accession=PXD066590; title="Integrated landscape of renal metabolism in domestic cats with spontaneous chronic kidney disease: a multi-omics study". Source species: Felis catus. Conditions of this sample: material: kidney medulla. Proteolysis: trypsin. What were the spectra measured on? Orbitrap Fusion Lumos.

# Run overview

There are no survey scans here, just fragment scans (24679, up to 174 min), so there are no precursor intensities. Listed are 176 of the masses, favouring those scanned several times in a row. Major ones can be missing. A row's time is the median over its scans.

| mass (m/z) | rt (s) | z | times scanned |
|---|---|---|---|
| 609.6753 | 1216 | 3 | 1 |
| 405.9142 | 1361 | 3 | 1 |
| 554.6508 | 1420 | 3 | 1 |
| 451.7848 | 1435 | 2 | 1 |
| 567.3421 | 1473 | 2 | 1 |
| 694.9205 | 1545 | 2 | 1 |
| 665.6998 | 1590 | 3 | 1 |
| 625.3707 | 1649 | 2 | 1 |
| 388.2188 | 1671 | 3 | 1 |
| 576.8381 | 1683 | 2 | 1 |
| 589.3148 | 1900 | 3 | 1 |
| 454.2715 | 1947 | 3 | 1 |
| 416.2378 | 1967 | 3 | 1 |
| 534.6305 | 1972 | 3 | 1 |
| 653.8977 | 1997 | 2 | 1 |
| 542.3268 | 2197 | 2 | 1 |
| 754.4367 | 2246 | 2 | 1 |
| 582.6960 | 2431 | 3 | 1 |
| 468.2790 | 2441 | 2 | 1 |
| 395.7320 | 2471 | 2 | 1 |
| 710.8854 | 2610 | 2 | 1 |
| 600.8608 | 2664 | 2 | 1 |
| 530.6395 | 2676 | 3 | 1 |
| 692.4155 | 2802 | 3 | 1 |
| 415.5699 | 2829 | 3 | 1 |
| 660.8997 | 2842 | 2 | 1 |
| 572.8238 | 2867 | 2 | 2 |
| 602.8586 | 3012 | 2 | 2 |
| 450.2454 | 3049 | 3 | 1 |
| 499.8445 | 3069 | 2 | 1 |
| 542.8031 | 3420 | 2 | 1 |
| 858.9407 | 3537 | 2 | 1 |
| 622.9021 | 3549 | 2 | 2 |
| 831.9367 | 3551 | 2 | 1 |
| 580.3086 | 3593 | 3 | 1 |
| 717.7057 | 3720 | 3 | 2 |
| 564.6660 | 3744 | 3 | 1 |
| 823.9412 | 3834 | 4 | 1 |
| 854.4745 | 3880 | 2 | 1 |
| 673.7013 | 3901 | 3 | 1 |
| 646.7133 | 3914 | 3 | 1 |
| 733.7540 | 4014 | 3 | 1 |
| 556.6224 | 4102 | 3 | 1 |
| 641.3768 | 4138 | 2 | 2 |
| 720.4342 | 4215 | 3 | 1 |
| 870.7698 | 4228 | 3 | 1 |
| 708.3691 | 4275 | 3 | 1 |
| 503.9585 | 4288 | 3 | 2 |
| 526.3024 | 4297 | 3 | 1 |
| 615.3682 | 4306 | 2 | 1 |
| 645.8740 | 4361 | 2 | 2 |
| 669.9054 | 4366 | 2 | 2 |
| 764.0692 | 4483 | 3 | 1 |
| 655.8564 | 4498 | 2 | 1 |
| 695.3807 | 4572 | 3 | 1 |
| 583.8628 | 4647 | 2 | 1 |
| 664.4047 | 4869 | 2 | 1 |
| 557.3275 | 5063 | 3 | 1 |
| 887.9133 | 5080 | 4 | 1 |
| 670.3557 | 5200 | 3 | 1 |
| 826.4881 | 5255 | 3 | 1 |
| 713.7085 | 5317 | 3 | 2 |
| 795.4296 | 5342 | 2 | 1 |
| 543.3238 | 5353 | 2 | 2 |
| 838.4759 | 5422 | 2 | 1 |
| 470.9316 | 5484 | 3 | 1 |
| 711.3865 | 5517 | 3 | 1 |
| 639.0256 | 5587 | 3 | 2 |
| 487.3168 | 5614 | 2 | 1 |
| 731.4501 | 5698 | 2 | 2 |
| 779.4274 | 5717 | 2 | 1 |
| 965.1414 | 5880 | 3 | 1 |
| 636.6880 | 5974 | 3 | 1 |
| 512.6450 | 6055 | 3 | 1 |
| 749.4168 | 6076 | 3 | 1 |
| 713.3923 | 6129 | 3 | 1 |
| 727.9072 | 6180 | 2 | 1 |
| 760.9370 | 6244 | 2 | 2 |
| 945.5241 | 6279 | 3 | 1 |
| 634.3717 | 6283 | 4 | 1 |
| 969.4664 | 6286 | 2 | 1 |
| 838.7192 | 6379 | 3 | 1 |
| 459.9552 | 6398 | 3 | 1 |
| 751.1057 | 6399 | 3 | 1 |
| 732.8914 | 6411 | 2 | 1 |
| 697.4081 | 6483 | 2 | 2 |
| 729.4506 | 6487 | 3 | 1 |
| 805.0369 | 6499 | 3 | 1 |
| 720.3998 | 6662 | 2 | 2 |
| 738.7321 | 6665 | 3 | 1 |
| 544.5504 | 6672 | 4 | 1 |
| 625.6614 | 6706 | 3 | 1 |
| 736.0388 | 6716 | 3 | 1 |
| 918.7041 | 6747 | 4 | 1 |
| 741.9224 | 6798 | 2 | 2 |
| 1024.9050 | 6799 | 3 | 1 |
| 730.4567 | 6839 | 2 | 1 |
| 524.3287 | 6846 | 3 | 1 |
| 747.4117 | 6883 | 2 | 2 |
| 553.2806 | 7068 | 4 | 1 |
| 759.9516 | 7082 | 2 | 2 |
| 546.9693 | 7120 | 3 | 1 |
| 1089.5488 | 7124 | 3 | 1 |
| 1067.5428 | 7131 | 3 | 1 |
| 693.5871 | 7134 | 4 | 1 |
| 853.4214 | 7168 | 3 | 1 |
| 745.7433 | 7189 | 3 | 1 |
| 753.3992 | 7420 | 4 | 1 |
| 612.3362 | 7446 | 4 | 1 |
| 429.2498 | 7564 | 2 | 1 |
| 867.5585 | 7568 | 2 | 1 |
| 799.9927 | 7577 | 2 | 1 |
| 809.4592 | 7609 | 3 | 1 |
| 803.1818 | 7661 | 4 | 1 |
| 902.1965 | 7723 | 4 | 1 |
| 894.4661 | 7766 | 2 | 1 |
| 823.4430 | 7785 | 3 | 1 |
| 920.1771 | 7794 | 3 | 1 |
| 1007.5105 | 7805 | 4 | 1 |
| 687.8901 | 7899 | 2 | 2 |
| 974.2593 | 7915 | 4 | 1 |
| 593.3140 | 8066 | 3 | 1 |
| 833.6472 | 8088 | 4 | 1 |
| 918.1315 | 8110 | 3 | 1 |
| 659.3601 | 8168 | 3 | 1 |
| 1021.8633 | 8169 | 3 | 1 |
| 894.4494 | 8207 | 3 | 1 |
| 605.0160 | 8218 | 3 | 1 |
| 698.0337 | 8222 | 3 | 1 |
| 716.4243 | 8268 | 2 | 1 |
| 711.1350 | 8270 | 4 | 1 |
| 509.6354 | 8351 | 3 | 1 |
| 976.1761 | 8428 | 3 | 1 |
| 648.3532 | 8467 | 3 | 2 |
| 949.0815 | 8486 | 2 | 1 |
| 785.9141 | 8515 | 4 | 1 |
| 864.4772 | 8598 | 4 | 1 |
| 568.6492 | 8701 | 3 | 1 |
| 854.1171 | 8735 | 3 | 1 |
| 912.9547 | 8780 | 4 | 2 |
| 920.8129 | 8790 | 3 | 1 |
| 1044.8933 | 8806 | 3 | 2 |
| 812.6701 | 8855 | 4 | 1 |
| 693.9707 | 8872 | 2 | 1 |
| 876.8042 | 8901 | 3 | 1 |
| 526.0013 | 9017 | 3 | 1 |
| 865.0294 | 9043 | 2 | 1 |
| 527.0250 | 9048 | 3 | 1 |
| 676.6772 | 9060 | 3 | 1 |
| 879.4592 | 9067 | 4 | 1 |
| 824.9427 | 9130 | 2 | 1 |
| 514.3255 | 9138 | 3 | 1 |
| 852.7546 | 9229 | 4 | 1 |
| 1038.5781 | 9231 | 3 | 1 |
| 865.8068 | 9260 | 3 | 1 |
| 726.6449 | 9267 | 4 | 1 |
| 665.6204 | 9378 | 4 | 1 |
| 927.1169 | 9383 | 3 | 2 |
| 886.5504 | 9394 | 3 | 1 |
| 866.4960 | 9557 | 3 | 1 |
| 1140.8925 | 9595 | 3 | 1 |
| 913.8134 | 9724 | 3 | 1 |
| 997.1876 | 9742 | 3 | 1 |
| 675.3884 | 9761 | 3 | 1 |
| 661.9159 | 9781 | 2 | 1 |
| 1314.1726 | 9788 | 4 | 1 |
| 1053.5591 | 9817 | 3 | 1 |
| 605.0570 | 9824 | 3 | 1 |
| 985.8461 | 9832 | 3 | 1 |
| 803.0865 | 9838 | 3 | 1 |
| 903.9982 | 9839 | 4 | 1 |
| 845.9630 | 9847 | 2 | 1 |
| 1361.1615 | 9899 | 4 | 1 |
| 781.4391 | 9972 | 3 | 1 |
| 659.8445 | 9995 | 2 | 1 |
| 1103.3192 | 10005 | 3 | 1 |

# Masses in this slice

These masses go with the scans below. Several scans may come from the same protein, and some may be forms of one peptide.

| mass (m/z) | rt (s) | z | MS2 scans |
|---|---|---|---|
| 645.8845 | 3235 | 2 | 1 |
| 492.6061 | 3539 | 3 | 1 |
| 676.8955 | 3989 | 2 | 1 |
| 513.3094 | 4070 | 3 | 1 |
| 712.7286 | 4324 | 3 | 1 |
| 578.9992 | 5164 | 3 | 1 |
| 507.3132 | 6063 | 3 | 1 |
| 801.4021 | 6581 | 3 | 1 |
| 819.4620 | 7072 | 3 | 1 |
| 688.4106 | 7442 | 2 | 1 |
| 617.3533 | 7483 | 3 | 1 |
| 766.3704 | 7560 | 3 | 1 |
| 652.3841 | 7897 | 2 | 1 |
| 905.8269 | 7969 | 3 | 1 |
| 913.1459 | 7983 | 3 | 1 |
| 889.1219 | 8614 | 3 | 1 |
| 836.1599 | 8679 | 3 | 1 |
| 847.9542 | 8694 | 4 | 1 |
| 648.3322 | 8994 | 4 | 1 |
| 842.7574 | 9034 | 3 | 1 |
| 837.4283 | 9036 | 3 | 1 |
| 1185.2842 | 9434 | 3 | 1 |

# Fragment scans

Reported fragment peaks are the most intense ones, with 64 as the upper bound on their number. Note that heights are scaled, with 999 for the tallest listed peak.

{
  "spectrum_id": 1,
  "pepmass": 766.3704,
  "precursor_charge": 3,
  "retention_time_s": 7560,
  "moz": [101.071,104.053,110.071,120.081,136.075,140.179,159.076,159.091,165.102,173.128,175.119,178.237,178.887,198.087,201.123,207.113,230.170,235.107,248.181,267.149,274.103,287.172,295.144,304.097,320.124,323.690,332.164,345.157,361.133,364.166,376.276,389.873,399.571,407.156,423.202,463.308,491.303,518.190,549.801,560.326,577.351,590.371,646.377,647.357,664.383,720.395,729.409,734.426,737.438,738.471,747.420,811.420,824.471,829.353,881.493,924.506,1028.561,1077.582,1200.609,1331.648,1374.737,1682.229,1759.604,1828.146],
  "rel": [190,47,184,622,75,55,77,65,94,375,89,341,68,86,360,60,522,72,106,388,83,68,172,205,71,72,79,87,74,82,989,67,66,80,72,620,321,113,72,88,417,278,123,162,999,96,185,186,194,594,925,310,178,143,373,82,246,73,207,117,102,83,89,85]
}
Labelled peaks: 664.383 [y4] | 376.276 [y1] | 747.420 [y5-CH4SO] | 120.081 [immonium F] | 463.308 [y2] | 230.170 [tag ion] | 577.351 [y3] | 267.149 [a2] | 811.420 [y5] | 101.071 [immonium Q] | 295.144 [b2] | 647.357 [y4-NH3] | 829.353 [b7] | 646.377 [y4-H2O] | 560.326 [y3-NH3] | 274.103 [int(SAD)] | 924.506 [y6] | 407.156 [int(SFGD)] | 332.164 [int(AIM(ox))] | 361.133 [int(SSAD)] | 323.690 [y4-H2O²⁺] | 423.202 [b3] | 320.124 [int(FGD)] | 104.053 [immonium M]
Best hit: FFQSFGDLSSADAIM(ox)SNSK(tmt)
How sure: 99%
Source protein: a variant or close relative of Hemoglobin subunit beta-A/B (HBB, P07412)

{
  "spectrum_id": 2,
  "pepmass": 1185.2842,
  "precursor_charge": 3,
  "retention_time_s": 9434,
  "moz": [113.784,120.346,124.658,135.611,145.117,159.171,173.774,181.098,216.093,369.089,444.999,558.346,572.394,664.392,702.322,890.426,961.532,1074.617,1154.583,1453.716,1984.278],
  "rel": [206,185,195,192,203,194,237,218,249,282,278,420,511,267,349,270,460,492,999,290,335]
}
Labelled peaks: 1154.583 [y10] | 1074.617 [b8] | 961.532 [b7] | 558.346 [b3] | 702.322 [y6]
Best hit: (tmt)-VTQFGAQLQC(cam)VTGPQAALGELPLEIYYGGSR via the M+1 peak
How sure: 60%
Source protein: Sema domain-containing protein (UBA7, A0ABI7ZKW7), if the peptide is right

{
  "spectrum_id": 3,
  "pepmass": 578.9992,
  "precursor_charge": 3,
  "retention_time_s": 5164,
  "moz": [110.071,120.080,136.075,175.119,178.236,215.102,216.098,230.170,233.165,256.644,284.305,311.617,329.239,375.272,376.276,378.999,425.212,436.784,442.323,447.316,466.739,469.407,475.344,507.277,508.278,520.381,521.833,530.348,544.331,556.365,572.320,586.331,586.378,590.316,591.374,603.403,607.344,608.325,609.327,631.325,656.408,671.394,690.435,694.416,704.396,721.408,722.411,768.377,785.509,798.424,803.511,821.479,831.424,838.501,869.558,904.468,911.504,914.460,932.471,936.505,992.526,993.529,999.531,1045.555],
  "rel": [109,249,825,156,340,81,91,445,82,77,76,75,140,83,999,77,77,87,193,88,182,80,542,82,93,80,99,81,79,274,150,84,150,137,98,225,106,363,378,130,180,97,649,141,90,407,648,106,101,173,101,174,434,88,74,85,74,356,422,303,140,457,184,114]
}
Labelled peaks: 376.276 [y1] | 690.435 [y4] | 475.344 [y2] | 230.170 [tag ion] | 831.424 [b5] | 932.471 [b6] | 914.460 [b6-H2O] | 556.365 [b3] | 603.403 [y3] | 442.323 [b2] | 586.378 [y3-NH3] | 329.239 [b1] | 590.316 [y8²⁺] | 1045.555 [b7] | 803.511 [y5] | 785.509 [y5-H2O]
Best hit: (tmt)-VLNC(cam)DTISQVK(tmt)
How sure: 99%
Source protein: Sema domain-containing protein (UBA7, A0ABI7ZKW7)

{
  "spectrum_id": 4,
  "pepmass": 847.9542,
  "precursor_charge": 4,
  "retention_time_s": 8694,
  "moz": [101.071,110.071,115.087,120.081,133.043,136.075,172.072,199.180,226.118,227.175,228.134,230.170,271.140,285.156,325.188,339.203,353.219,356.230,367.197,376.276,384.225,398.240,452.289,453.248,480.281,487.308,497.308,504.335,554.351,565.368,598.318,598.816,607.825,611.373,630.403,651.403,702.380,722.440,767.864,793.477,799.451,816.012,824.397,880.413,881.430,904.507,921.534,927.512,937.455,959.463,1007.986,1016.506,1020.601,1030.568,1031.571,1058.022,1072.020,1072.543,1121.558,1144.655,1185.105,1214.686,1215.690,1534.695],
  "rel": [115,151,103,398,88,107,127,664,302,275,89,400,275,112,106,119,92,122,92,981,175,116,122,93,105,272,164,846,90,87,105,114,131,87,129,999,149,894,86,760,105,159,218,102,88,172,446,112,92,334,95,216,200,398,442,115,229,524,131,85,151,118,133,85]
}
Labelled peaks: 651.403 [y3] | 376.276 [y1] | 722.440 [y4] | 504.335 [y2] | 793.477 [y5] | 199.180 [a2] | 1072.543 [b19²⁺] | 921.534 [y6] | 230.170 [tag ion] | 120.081 [immonium F] | 226.118 [int(PQ)] | 227.175 [b2] | 271.140 [int(GNV)] | 487.308 [y2-NH3] | 1020.601 [y7] | 384.225 [int(LGNV)] | 904.507 [y6-NH3] | 497.308 [b5] | 110.071 [immonium H] | 1185.105 [b21²⁺] | 172.072 [int(GN)] | 398.240 [b4] | 101.071 [immonium Q] | 285.156 [int(LGN)] | 325.188 [int(PQV)] | 480.281 [b5-NH3] | 453.248 [int(PQVQ)] | 228.134 [int(QV)] | 133.043 [immonium C(cam)]
Best hit: LLGNVLVC(cam)VLAHHFGHDFNPQVQAAFQK(tmt)
How sure: 90%
Source protein: Hemoglobin subunit beta-A/B (HBB, P07412) (or a close relative)

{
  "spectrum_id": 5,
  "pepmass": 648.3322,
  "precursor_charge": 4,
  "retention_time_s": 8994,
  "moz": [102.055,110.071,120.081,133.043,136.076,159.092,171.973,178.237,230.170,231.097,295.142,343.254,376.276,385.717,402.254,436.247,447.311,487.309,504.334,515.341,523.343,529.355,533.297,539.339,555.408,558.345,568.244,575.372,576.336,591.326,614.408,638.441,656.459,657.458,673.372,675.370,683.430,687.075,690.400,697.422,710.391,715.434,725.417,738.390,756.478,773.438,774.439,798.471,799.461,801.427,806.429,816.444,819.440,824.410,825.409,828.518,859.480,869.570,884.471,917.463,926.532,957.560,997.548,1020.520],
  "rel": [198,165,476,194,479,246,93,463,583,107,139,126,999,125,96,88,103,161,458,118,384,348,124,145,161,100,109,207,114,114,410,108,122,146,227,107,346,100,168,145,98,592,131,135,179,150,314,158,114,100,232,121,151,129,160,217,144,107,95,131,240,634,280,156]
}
Labelled peaks: 376.276 [y1] | 957.560 [b6] | 715.434 [b4] | 230.170 [tag ion] | 136.076 [immonium Y] | 120.081 [immonium F] | 504.334 [y2] | 529.355 [b3] | 159.092 [immonium W] | 673.372 [y4-NH3] | 828.518 [b5] | 575.372 [y3] | 102.055 [immonium E] | 690.400 [y4] | 487.309 [y2-NH3] | 1020.520 [y7] | 819.440 [y5] | 697.422 [b4-H2O] | 343.254 [b1] | 801.427 [y5-H2O] | 558.345 [y3-NH3]
Best hit: (tmt)-IVSWLEYESSFSNEDAQK(tmt)
How sure: 99%
Source protein: peptidylprolyl isomerase (FKBP4, A0ABI7Z705)

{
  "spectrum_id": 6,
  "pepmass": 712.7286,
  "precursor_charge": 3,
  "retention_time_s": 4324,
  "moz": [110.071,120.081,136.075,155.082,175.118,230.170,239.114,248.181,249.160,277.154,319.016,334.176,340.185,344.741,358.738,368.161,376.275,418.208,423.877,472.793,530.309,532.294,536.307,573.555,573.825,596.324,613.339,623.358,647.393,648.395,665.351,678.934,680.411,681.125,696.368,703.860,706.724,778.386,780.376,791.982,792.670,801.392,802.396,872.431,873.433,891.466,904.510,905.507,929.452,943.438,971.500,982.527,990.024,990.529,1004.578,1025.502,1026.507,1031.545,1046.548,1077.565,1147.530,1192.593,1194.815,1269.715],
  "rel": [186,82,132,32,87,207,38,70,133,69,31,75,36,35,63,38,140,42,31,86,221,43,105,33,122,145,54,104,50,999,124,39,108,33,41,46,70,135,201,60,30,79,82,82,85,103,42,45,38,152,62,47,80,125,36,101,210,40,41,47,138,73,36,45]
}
Labelled peaks: 530.309 [b5²⁺] | 230.170 [tag ion] | 778.386 [y7] | 136.075 [immonium Y] | 990.529 [y9] | 573.825 [b6²⁺] | 623.358 [b7²⁺] | 891.466 [y8] | 175.118 [y1] | 472.793 [b4²⁺] | 1192.593 [y11] | 706.724 [parent-H2O³⁺] | 358.738 [b2²⁺] | 1077.565 [y10] | 418.208 [y3-NH3]
Best hit: (tmt)-K(tmt)EIDDSVLGQTGPYR
How sure: 99%
Source protein: Mitochondrial import inner membrane translocase subunit TIM44 (TIMM44, A0ABI8AM27)

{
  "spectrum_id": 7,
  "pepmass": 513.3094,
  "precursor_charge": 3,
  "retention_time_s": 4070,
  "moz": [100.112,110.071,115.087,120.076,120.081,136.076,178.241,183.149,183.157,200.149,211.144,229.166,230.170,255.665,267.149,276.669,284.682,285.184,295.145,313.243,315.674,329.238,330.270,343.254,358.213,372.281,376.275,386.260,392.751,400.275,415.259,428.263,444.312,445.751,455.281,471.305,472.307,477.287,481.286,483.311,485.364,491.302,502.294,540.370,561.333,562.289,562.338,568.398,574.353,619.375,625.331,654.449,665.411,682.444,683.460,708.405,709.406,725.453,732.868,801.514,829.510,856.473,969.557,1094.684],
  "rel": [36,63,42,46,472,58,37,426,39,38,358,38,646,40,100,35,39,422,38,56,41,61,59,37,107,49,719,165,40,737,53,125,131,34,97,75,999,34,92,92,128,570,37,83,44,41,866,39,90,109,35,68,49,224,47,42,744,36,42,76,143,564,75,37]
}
Labelled peaks: 472.307 [b2] | 562.338 [y3] | 709.406 [y4] | 376.275 [y1] | 230.170 [tag ion] | 491.302 [y2] | 856.473 [y5] | 120.081 [immonium F] | 183.149 [int(PL-CO)] | 285.184 [b3²⁺] | 211.144 [int(PL)] | 682.444 [b4] | 829.510 [b5] | 444.312 [a2] | 358.213 [int(PLF)] | 267.149 [int(FF-CO)] | 455.281 [b2-NH3] | 801.514 [a5] | 969.557 [y6] | 654.449 [a4] | 415.259 [b5²⁺] | 665.411 [b4-NH3] | 568.398 [int(K(tmt)PL)] | 295.145 [int(FF)] | 276.669 [b3-NH3²⁺]
Best hit: NK(tmt)PLFFADK(tmt)
How sure: 99%
Source protein: Annexin (ANXA6, A0ABI7Y8N5)

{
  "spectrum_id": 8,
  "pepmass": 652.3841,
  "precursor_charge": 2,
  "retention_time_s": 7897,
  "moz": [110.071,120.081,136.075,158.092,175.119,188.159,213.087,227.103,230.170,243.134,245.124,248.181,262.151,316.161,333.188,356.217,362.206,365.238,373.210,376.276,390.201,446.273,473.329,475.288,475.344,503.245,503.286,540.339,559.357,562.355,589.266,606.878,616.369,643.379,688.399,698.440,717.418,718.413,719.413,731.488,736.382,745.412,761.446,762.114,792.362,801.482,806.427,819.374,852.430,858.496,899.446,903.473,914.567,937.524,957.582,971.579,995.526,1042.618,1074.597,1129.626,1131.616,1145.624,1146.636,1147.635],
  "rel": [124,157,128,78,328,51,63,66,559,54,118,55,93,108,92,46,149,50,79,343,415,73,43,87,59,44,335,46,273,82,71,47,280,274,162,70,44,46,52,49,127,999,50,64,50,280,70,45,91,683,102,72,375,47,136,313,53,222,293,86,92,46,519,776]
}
Labelled peaks: 745.412 [b4] | 858.496 [b5] | 230.170 [tag ion] | 390.201 [b1] | 914.567 [y8] | 503.286 [b2] | 175.119 [y1] | 971.579 [b6] | 801.482 [y7] | 616.369 [b3] | 643.379 [parent-H2O²⁺] | 559.357 [y5] | 1042.618 [b7] | 688.399 [y6] | 362.206 [a1] | 245.124 [y2-NH3] | 316.161 [y3-NH3] | 262.151 [y2] | 333.188 [y3] | 475.288 [a2] | 158.092 [y1-NH3] | 446.273 [y4] | 243.134 [int(IE)] | 356.217 [int(LIE)] | 717.418 [a4]
Best hit: (tmt)-C(cam)LIEILASR
How sure: 99%
Source protein: Annexin (ANXA6, A0ABI7Y8N5)
Probable co-eluting peptide: (tmt)-AGYSQYVPEILEK(tmt)/3 at m/z 652.37, with 376.276 [y1] | 731.488 [y4] | 736.382 [b5] | 899.446 [b6] | 957.582 [y6]

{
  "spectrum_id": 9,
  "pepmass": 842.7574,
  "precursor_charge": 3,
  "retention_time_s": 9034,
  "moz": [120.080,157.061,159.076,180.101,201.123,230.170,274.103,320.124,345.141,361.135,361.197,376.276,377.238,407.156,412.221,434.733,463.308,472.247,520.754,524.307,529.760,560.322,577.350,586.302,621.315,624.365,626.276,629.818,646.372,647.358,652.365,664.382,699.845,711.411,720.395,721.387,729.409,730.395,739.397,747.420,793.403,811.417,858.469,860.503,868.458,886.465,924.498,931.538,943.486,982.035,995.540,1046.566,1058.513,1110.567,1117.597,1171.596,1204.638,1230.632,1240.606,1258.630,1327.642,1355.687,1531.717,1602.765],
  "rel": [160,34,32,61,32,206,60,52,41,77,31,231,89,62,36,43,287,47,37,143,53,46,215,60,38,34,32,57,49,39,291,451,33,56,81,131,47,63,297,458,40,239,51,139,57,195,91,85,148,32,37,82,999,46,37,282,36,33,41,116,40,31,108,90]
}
Compared with scan 1, the neutral mass is about 229.16 Da heavier. Shared peaks include that scan's y1, y2, y3, y4, y5 and y6. Shifted by that mass: that scan's b2 to 524.307, b3 to 652.365, b7 to 1058.513.
Labelled peaks: 1058.513 [b7] | 747.420 [y5-CH4SO] | 664.382 [y4] | 739.397 [b4] | 652.365 [b3] | 463.308 [y2] | 1171.596 [b8] | 811.417 [y5] | 376.276 [y1] | 577.350 [y3] | 230.170 [tag ion] | 886.465 [b5] | 120.080 [immonium F] | 943.486 [b6] | 524.307 [b2] | 860.503 [y6-CH4SO] | 721.387 [b4-H2O] | 1258.630 [b9] | 1531.717 [b12] | 924.498 [y6] | 1602.765 [b13] | 377.238 [b1] | 931.538 [y7-CH4SO] | 1046.566 [y8-CH4SO] | 361.135 [int(SSAD)] | 407.156 [int(SFGD)] | 274.103 [int(SAD)] | 868.458 [b5-H2O] | 320.124 [int(FGD)] | 858.469 [a5] | 646.372 [y4-H2O] | 560.322 [y3-NH3] | 1110.567 [y8] | 345.141 [int(SADA)] | 1327.642 [b10-H2O] | 793.403 [y5-H2O] | 647.358 [y4-NH3] | 1117.597 [y9-CH4SO] | 995.540 [y7] | 1204.638 [y10-CH4SO] | 624.365 [a3] | 1230.632 [a9] | 159.076 [int(SA)] | 201.123 [int(LS)]
Best hit: (tmt)-FFQSFGDLSSADAIM(ox)SNSK(tmt)
How sure: 99%
Source protein: a variant or close relative of Hemoglobin subunit beta-A/B (HBB, P07412)

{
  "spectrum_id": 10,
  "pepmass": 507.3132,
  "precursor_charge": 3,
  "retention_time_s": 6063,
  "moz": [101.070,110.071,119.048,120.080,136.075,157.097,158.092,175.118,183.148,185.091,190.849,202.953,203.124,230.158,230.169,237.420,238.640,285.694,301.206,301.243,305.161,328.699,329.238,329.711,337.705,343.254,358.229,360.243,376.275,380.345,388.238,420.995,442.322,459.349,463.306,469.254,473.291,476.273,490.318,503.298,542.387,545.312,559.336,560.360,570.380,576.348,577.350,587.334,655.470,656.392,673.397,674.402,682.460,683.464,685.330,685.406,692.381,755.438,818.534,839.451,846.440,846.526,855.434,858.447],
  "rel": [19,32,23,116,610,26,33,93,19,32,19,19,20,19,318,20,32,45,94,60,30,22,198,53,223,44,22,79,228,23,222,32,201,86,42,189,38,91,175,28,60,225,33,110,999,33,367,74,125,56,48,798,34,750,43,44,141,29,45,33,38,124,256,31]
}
Labelled peaks: 570.380 [b3] | 674.402 [y4] | 683.464 [b4] | 136.075 [immonium Y] | 577.350 [y3] | 230.169 [tag ion] | 376.275 [y1] | 337.705 [y4²⁺] | 442.322 [b2] | 329.238 [b1] | 490.318 [y2] | 655.470 [a4] | 846.526 [b5] | 301.243 [a1] | 542.387 [a3] | 656.392 [y4-H2O] | 818.534 [a5] | 473.291 [y2-NH3] | 559.336 [y3-H2O] | 185.091 [int(PS)] | 157.097 [int(PS-CO)] | 328.699 [y4-H2O²⁺] | 101.070 [immonium Q]
Best hit: (tmt)-VLQLYPSNK(tmt)
How sure: 99%
Source protein: peptidylprolyl isomerase (FKBP4, A0ABI7Z705)

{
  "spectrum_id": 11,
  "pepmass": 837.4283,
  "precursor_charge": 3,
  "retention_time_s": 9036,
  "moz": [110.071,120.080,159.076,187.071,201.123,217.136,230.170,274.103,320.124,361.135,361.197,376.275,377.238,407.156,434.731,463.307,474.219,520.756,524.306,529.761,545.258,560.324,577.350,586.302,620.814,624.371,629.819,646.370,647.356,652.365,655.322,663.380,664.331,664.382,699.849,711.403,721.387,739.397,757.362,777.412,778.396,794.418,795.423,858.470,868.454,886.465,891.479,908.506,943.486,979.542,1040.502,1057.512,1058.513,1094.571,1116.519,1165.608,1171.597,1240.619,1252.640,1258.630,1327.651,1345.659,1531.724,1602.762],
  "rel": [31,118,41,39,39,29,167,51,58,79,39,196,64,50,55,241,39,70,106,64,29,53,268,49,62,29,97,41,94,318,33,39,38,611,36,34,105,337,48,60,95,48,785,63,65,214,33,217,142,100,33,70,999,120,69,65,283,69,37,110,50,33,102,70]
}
Against scan 9, this peptide measures about 15.99 Da lighter. Recurring here: that scan's b8, b9, b12, b13, y1, y2, y3 and y4. Shifted by that mass: that scan's y5 to 795.423, y6 to 908.506, y7 to 979.542, y8 to 1094.571.
Labelled peaks: 1058.513 [b7] | 795.423 [y5] | 664.382 [y4] | 739.397 [b4] | 652.365 [b3] | 1171.597 [b8] | 577.350 [y3] | 463.307 [y2] | 908.506 [y6] | 886.465 [b5] | 376.275 [y1] | 230.170 [tag ion] | 943.486 [b6] | 1094.571 [y8] | 120.080 [immonium F] | 1258.630 [b9] | 524.306 [b2] | 721.387 [b4-H2O] | 1531.724 [b12] | 979.542 [y7] | 778.396 [y5-NH3] | 647.356 [y4-NH3] | 361.135 [int(SSAD)] | 1602.762 [b13] | 1240.619 [b9-H2O] | 868.454 [b5-H2O] | 1165.608 [y9] | 377.238 [b1] | 858.470 [a5] | 777.412 [y5-H2O] | 320.124 [int(FGD)] | 560.324 [y3-NH3] | 274.103 [int(SAD)] | 407.156 [int(SFGD)] | 1327.651 [b10-H2O] | 159.076 [int(SA)] | 646.370 [y4-H2O] | 201.123 [int(LS)] | 187.071 [int(AD)] | 1252.640 [y10] | 711.403 [a4] | 891.479 [y6-NH3] | 1345.659 [b10] | 1040.502 [b7-H2O] | 624.371 [a3]
Best hit: (tmt)-FFQSFGDLSSADAIMSNSK(tmt)
How sure: 99%
Source protein: a variant or close relative of Hemoglobin subunit beta-A/B (HBB, P07412)

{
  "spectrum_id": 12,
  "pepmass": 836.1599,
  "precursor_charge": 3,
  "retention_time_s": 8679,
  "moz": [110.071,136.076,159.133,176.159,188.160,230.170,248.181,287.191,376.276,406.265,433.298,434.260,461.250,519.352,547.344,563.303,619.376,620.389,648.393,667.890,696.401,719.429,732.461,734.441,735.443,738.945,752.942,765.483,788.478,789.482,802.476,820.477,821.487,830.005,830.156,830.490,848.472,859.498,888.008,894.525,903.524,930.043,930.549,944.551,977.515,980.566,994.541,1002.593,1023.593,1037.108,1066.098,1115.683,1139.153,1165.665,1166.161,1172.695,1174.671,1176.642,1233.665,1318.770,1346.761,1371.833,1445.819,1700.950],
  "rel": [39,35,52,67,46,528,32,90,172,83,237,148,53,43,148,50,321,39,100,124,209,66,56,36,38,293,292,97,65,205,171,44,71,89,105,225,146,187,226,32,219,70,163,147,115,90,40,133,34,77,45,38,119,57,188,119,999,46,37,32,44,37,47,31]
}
Labelled peaks: 230.170 [tag ion] | 619.376 [y3] | 752.942 [b10²⁺] | 433.298 [y2] | 888.008 [b13²⁺] | 830.490 [parent-NH3³⁺] | 903.524 [y6] | 696.401 [b9²⁺] | 789.482 [y5] | 859.498 [b12²⁺] | 376.276 [y1] | 802.476 [b11²⁺] | 547.344 [b3] | 434.260 [b2] | 944.551 [b14²⁺] | 848.472 [b6] | 1002.593 [y7] | 667.890 [b8²⁺] | 1172.695 [y9] | 977.515 [b7] | 830.156 [parent-H2O³⁺] | 648.393 [b4] | 765.483 [y10²⁺] | 980.566 [y14²⁺] | 287.191 [b1] | 830.005 [y11²⁺] | 406.265 [a2] | 1037.108 [y15²⁺] | 821.487 [y11-NH3²⁺] | 930.043 [y13²⁺] | 719.429 [b5] | 732.461 [y4] | 1066.098 [b16²⁺] | 820.477 [a6] | 519.352 [a3] | 1115.683 [y8] | 894.525 [y12²⁺] | 1700.950 [b12-NH3]
Best hit: (tmt)-GFLTAEEK(tmt)GLVNGLWGK(tmt)
How sure: 99%
Source protein: Hemoglobin subunit beta-A/B (HBB, P07412) (or a close relative)

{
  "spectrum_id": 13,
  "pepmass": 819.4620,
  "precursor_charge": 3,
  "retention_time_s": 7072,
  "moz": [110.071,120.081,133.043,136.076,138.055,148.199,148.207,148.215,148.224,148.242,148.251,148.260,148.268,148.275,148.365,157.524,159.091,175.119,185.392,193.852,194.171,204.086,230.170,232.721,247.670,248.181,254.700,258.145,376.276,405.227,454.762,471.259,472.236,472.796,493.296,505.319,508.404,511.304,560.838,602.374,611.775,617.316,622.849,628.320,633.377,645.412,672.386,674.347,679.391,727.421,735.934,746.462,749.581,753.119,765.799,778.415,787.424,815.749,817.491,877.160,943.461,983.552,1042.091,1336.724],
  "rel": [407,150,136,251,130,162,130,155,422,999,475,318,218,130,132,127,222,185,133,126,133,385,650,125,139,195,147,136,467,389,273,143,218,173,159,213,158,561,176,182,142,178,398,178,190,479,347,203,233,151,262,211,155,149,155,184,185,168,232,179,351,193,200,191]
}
Labelled peaks: 230.170 [tag ion] | 511.304 [b7²⁺] | 376.276 [y1] | 110.071 [immonium H] | 405.227 [b5²⁺] | 672.386 [b4] | 454.762 [b6²⁺] | 136.076 [immonium Y] | 817.491 [y5] | 505.319 [y2] | 746.462 [y4] | 1336.724 [y9] | 633.377 [y3] | 560.838 [b8²⁺]
Best hit: (tmt)-SNIQHVLVYENLALQEK(tmt)
How sure: 90%
Source protein: Peptide-N(4)-(N-acetyl-beta-glucosaminyl)asparagine amidase (NGLY1, A0ABI7X126)

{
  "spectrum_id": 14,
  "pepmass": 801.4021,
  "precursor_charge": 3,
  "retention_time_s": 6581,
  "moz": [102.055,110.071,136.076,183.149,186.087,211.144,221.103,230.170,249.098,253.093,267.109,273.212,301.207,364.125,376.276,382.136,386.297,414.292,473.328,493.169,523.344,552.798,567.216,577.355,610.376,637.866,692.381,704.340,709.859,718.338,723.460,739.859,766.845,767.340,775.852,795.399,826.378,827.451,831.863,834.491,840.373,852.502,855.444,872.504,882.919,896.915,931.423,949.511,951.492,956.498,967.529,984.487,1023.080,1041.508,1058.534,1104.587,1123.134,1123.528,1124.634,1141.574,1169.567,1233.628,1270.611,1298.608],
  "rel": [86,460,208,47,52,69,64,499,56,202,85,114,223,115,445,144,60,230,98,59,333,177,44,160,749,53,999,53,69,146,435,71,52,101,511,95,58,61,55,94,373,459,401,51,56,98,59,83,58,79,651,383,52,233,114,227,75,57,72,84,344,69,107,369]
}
Labelled peaks: 692.381 [b4] | 610.376 [y3] | 967.529 [y6] | 775.852 [b11²⁺] | 230.170 [tag ion] | 110.071 [immonium H] | 852.502 [y5] | 376.276 [y1] | 723.460 [y4] | 855.444 [b5] | 984.487 [b6] | 840.373 [b12²⁺] | 1298.608 [b9] | 1169.567 [b8] | 523.344 [y2] | 1041.508 [b7] | 414.292 [b2] | 1104.587 [y7] | 301.207 [b1] | 136.076 [immonium Y] | 253.093 [int(HD)] | 552.798 [y7²⁺] | 577.355 [b3] | 718.338 [b10²⁺] | 382.136 [int(EHD)] | 364.125 [int(EHD-H2O)] | 273.212 [a1] | 1270.611 [a9] | 767.340 [b11-NH3²⁺] | 896.915 [b13²⁺] | 795.399 [parent-H2O³⁺] | 834.491 [y5-H2O] | 102.055 [immonium E] | 267.109 [int(EH)] | 1141.574 [a8] | 949.511 [y6-H2O] | 956.498 [a6] | 1233.628 [y8] | 709.859 [y10²⁺] | 827.451 [a5] | 386.297 [a2] | 931.423 [b14-H2O²⁺] | 249.098 [int(EH-H2O)] | 831.863 [b12-NH3²⁺] | 766.845 [b11-H2O²⁺] | 186.087 [int(GQ)]
Best hit: (tmt)-ALYDYEGQEHDELSFK(tmt)
How sure: 99%
Source protein: Protein kinase C and casein kinase substrate in neurons 2 (PACSIN2, A0ABI7Y6R8)

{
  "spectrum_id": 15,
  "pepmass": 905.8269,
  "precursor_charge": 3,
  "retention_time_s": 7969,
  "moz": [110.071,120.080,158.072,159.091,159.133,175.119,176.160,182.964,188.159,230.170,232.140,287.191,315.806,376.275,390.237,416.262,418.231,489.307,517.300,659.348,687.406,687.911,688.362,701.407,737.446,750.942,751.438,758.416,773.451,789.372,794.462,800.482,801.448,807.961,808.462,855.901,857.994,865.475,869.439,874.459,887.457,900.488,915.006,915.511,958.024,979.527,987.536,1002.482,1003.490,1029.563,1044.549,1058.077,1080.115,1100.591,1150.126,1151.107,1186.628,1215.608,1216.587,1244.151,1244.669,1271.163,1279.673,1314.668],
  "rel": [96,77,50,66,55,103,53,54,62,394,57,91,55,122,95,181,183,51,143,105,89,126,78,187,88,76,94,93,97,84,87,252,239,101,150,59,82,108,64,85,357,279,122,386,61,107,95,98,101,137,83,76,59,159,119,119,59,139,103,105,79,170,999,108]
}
Labelled peaks: 230.170 [tag ion] | 887.457 [y9] | 801.448 [b6] | 701.407 [b9²⁺] | 418.231 [b2] | 416.262 [y4] | 808.462 [b11²⁺ isotope] | 517.300 [b3] | 1215.608 [y12] | 915.006 [b13²⁺] | 1314.668 [y13] | 979.527 [b14²⁺] | 659.348 [y7] | 175.119 [y1] | 807.961 [b11²⁺] | 1003.490 [y10 isotope] | 1002.482 [y10] | 773.451 [a6] | 987.536 [b7] | 390.237 [a2] | 751.438 [b10²⁺ isotope] | 758.416 [y8] | 287.191 [b1] | 1044.549 [b8] | 688.362 [b5] | 750.942 [b10²⁺] | 159.091 [immonium W] | 869.439 [y9-H2O] | 958.024 [y16²⁺] | 232.140 [y2] | 489.307 [a3]
Best hit: (tmt)-GMVNGLWGK(tmt)VNVDEVGGEALGR
How sure: 99%
Source protein: a variant or close relative of Hemoglobin subunit beta-A/B (HBB, P07412)

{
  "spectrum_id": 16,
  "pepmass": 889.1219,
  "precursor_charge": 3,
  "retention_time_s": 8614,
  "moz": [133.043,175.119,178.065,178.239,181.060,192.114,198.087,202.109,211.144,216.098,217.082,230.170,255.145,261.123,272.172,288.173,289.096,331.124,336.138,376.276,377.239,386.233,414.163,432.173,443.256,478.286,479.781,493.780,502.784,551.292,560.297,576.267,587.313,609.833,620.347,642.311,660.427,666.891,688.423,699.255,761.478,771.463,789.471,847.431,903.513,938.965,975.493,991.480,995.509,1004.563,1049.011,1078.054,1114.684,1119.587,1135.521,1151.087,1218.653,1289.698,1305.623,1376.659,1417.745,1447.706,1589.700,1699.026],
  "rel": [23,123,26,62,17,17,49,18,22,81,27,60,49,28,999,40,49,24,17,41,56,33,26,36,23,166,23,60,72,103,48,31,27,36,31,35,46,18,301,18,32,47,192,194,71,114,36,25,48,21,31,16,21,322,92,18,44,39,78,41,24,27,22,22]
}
Labelled peaks: 272.172 [y2] | 1119.587 [b8] | 688.423 [b4] | 847.431 [y7] | 789.471 [b5] | 478.286 [b2] | 175.119 [y1] | 1135.521 [y9] | 216.098 [int(TN)] | 1305.623 [y11] | 903.513 [b6] | 230.170 [tag ion] | 377.239 [b1] | 289.096 [int(C(cam)Q)] | 255.145 [y2-NH3] | 198.087 [int(TN-H2O)] | 771.463 [b5-H2O] | 660.427 [a4] | 1218.653 [b9] | 1376.659 [y12] | 1289.698 [b10] | 975.493 [y8] | 432.173 [int(TNTD)] | 642.311 [int(PLTNTD)] | 761.478 [a5] | 576.267 [int(PYLSD)] | 261.123 [int(PY)] | 1447.706 [y13] | 217.082 [int(TD)] | 587.313 [y5] | 1417.745 [b12] | 331.124 [int(NTD)] | 133.043 [immonium C(cam)] | 211.144 [int(PL)] | 1004.563 [b7]
Best hit: (tmt)-FTPLTNTDVAAGLC(cam)QPYLSDPR
How sure: 99%
Source protein: D-amino-acid oxidase (DAO, A0ABI8ACL7)

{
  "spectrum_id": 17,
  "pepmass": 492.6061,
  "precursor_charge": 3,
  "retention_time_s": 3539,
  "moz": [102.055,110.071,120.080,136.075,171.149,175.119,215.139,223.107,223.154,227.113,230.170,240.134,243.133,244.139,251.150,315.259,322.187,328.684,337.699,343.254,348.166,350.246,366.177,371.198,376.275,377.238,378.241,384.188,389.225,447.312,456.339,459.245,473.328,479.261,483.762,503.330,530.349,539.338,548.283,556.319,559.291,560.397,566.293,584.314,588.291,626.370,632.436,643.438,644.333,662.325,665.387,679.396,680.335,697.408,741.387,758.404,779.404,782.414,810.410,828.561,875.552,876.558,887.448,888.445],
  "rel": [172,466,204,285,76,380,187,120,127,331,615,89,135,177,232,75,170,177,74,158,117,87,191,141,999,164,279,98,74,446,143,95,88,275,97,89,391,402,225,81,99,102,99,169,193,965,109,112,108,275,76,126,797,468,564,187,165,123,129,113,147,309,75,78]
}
Labelled peaks: 376.275 [y1] | 626.370 [y3] | 680.335 [b6] | 230.170 [tag ion] | 697.408 [y4] | 110.071 [immonium H] | 539.338 [y2] | 136.075 [immonium Y] | 662.325 [b6-H2O] | 479.261 [b4] | 251.150 [b2] | 548.283 [b5-H2O] | 366.177 [b3] | 779.404 [b7] | 223.154 [a2] | 679.396 [y4-H2O] | 348.166 [b3-H2O] | 566.293 [b5] | 240.134 [b4²⁺]
Best hit: HLDLSNVASYK(tmt)
How sure: 99%
Source protein: Protein kinase C and casein kinase substrate in neurons 2 (PACSIN2, A0ABI7Y6R8)

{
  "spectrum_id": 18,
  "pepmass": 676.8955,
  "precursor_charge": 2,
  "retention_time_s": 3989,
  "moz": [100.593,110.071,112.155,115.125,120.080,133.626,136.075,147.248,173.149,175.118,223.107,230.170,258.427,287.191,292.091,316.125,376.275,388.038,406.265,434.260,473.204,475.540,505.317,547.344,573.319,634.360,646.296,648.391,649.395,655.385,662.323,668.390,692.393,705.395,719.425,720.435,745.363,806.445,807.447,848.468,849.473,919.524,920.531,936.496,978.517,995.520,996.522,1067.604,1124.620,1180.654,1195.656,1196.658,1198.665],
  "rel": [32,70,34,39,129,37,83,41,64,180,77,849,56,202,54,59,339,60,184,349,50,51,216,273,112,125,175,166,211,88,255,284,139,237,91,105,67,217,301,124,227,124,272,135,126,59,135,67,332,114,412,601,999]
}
Relative to scan 12, the neutral mass is about 1153.68 Da lighter. The peaks in common include that scan's b1, b2, b3, b4, b5, b6 and y1.
Labelled peaks: 230.170 [tag ion] | 434.260 [b2] | 376.275 [y1] | 547.344 [b3] | 705.395 [y4] | 806.445 [y5] | 505.317 [y2] | 287.191 [b1] | 406.265 [a2] | 648.391 [b4] | 120.080 [immonium F] | 634.360 [y3] | 919.524 [y6] | 848.468 [b6] | 719.425 [b5]
Best hit: (tmt)-GFLTAEEK(tmt)
How sure: 99%
Source protein: Hemoglobin subunit beta-A/B (HBB, P07412) (or a close relative)

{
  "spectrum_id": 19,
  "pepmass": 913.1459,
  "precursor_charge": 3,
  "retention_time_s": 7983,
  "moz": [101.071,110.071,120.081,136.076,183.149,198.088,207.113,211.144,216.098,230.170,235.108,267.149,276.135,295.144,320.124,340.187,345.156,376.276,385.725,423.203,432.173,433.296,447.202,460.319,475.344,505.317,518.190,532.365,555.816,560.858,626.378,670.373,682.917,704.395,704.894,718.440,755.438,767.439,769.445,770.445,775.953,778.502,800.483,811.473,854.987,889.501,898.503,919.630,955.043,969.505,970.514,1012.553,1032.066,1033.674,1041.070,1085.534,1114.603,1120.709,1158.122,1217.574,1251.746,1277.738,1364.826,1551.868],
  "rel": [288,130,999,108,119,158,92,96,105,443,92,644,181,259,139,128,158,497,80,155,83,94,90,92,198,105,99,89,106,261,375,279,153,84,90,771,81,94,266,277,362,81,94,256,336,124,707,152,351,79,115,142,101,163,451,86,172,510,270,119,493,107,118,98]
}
Compared with scan 1, the neutral mass is about 440.33 Da heavier. The peaks in common include scan 1's b2, b3 and y1. Shifted by that mass: that scan's y5 to 1251.746 (y7 here), y6 to 1364.826 (y8 here).
Labelled peaks: 120.081 [immonium F] | 718.440 [y9²⁺] | 898.503 [y13²⁺] | 267.149 [a2] | 1120.709 [y6] | 376.276 [y1] | 1251.746 [y7] | 1041.070 [y16²⁺] | 230.170 [tag ion] | 626.378 [y7²⁺] | 775.953 [y10²⁺] | 955.043 [y14²⁺] | 854.987 [y12²⁺] | 101.071 [immonium Q] | 1158.122 [y18²⁺] | 560.858 [y6²⁺] | 295.144 [b2] | 811.473 [y11²⁺] | 475.344 [y2] | 276.135 [int(FQ)] | 1114.603 [y17²⁺] | 1033.674 [y5] | 198.088 [int(QS-H2O)] | 423.203 [b3] | 682.917 [y8²⁺] | 919.630 [y4] | 1012.553 [y15²⁺] | 320.124 [int(FGD)] | 889.501 [y13-H2O²⁺] | 1364.826 [y8] | 216.098 [int(QS)] | 1032.066 [y16-H2O²⁺] | 767.439 [y10-NH3²⁺] | 460.319 [y4²⁺] | 207.113 [int(SF-CO)] | 235.108 [int(SF)]
Best hit: FFQSFGDLSSADAIMSNSK(tmt)VK(tmt)
How sure: 99%
Source protein: a variant or close relative of Hemoglobin subunit beta-A/B (HBB, P07412)

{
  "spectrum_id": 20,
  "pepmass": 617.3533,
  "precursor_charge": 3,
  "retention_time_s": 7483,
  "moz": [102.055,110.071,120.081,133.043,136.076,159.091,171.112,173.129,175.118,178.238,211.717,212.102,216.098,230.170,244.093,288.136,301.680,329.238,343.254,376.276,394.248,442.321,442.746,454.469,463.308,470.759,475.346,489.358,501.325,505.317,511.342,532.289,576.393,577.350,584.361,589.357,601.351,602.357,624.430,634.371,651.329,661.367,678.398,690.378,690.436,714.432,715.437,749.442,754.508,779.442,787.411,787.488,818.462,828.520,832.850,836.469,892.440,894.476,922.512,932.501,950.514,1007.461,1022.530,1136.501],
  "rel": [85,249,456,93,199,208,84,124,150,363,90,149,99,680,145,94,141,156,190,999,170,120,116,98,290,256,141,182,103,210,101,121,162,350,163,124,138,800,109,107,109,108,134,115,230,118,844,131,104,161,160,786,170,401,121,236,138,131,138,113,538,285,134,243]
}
Labelled peaks: 376.276 [y1] | 715.437 [b4] | 602.357 [b3] | 230.170 [tag ion] | 828.520 [b5] | 577.350 [y3] | 463.308 [y2] | 779.442 [y5] | 329.238 [b1] | 678.398 [y4] | 1022.530 [y7] | 894.476 [y6] | 442.321 [b2] | 661.367 [y4-NH3] | 133.043 [immonium C(cam)]
Best hit: (tmt)-VLC(cam)IIQDTTNSK(tmt)
How sure: 99%
Source protein: Ubiquitin carboxyl-terminal hydrolase 47 (USP47, A0ABI7XNR2)

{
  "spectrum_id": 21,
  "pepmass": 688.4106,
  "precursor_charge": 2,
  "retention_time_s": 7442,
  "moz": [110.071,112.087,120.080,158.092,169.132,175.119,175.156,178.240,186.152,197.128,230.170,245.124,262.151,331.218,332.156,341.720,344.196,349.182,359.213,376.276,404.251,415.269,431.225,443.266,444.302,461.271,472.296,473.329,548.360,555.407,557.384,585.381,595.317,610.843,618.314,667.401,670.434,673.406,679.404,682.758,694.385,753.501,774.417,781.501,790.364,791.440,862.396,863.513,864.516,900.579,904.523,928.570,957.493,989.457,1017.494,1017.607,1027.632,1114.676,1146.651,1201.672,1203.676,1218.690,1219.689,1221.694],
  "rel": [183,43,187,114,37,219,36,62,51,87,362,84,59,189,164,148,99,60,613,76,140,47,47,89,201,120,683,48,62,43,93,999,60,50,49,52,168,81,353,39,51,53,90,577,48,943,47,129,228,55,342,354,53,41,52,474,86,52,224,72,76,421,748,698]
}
Labelled peaks: 585.381 [b3] | 791.440 [y7] | 472.296 [b2] | 359.213 [b1] | 781.501 [b5] | 1017.607 [y9] | 230.170 [tag ion] | 928.570 [b6] | 679.404 [parent-H2O²⁺] | 904.523 [y8] | 175.119 [y1] | 444.302 [a2] | 331.218 [a1] | 120.080 [immonium F] | 332.156 [y3-NH3] | 158.092 [y1-NH3] | 344.196 [int(PVF)] | 557.384 [a3] | 774.417 [y7-NH3] | 443.266 [int(PVFV)] | 197.128 [int(PV)] | 1027.632 [b7] | 245.124 [y2-NH3] | 349.182 [y3] | 595.317 [y5] | 262.151 [y2] | 900.579 [a6] | 753.501 [a5] | 1114.676 [b8] | 694.385 [y6] | 431.225 [y4-NH3] | 112.087 [immonium R-NH3] | 169.132 [int(PV-CO)]
Best hit: (tmt)-EIIPVFVSSR
How sure: 99%
Source protein: Acetyl-CoA acetyltransferase 2 (HMGCLL1, A0ABI7Z4M2)

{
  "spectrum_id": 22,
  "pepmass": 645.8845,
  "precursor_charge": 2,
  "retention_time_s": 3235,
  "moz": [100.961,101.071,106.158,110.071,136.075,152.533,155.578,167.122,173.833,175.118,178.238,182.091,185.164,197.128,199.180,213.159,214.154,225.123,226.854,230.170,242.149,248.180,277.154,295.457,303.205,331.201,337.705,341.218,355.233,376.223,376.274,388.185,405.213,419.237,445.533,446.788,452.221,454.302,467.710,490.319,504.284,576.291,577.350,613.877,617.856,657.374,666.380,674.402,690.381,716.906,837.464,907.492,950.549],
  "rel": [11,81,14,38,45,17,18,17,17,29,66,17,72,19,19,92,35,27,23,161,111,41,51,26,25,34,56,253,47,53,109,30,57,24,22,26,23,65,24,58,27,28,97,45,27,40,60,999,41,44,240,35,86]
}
Against scan 10, the neutral mass is about 229.16 Da lighter. The peaks in common include that scan's y1, y2, y3, y4 and y4²⁺. Moved by the same mass: that scan's b2 to 213.159, b3 to 341.218, b4 to 454.302.
Labelled peaks: 674.402 [y4] | 341.218 [b3] | 837.464 [y5] | 230.170 [tag ion] | 242.149 [int(LQ)] | 376.274 [y1] | 577.350 [y3] | 213.159 [b2] | 950.549 [y6] | 101.071 [immonium Q] | 185.164 [a2] | 454.302 [b4] | 490.319 [y2] | 405.213 [int(QLY)] | 337.705 [y4²⁺] | 277.154 [int(LY)] | 355.233 [int(LQL)] | 136.075 [immonium Y] | 657.374 [y4-NH3] | 214.154 [int(LQ-CO)] | 419.237 [y5²⁺]
Best hit: VLQLYPSNK(tmt)
How sure: 99%
Source protein: peptidylprolyl isomerase (FKBP4, A0ABI7Z705)

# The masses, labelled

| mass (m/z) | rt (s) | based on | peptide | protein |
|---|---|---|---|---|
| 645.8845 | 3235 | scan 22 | VLQLYPSNK(tmt) | FKBP4 |
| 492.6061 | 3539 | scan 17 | HLDLSNVASYK(tmt) | PACSIN2 |
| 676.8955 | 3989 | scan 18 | (tmt)-GFLTAEEK(tmt) | HBB (or a close relative) |
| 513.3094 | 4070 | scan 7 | NK(tmt)PLFFADK(tmt) | ANXA6 |
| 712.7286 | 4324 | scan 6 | (tmt)-K(tmt)EIDDSVLGQTGPYR | TIMM44 |
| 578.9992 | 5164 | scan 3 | (tmt)-VLNC(cam)DTISQVK(tmt) | UBA7 |
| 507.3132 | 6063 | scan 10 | (tmt)-VLQLYPSNK(tmt) | FKBP4 |
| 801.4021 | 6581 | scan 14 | (tmt)-ALYDYEGQEHDELSFK(tmt) | PACSIN2 |
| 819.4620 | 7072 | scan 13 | (tmt)-SNIQHVLVYENLALQEK(tmt) | NGLY1 |
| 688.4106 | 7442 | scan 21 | (tmt)-EIIPVFVSSR | HMGCLL1 |
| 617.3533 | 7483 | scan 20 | (tmt)-VLC(cam)IIQDTTNSK(tmt) | USP47 |
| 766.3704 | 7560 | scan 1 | FFQSFGDLSSADAIM(ox)SNSK(tmt) | a variant or close relative of HBB |
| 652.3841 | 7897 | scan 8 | (tmt)-C(cam)LIEILASR | ANXA6 |
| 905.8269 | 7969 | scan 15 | (tmt)-GMVNGLWGK(tmt)VNVDEVGGEALGR | a variant or close relative of HBB |
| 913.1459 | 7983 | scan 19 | FFQSFGDLSSADAIMSNSK(tmt)VK(tmt) | a variant or close relative of HBB |
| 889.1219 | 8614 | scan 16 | (tmt)-FTPLTNTDVAAGLC(cam)QPYLSDPR | DAO |
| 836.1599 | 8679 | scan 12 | (tmt)-GFLTAEEK(tmt)GLVNGLWGK(tmt) | HBB (or a close relative) |
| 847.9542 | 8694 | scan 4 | LLGNVLVC(cam)VLAHHFGHDFNPQVQAAFQK(tmt) | HBB (or a close relative) |
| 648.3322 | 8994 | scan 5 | (tmt)-IVSWLEYESSFSNEDAQK(tmt) | FKBP4 |
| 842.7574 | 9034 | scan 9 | (tmt)-FFQSFGDLSSADAIM(ox)SNSK(tmt) | a variant or close relative of HBB |
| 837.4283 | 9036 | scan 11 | (tmt)-FFQSFGDLSSADAIMSNSK(tmt) | a variant or close relative of HBB |
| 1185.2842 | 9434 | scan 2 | (tmt)-VTQFGAQLQC(cam)VTGPQAALGELPLEIYYGGSR via the M+1 peak (uncertain) | UBA7, if the peptide is right |

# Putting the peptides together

- Scans 1, 4, 9, 11, 12, 15, 18 and 19: 6 peptides of Hemoglobin subunit beta-A/B (HBB, P07412) or of its close relatives.
- Scans 5, 10 and 22: 2 peptides of peptidylprolyl isomerase (FKBP4, A0ABI7Z705). These scans cover residues 296-313 and 379-387 of its 464 residues.
- Scans 7 and 8: 2 peptides of Annexin (ANXA6, A0ABI7Y8N5). These scans cover residues 181-189 and 660-668 of its 734 residues.
- Scans 14 and 17: 2 peptides of Protein kinase C and casein kinase substrate in neurons 2 (PACSIN2, A0ABI7Y6R8). These scans cover residues 309-319 and 488-503 of its 541 residues.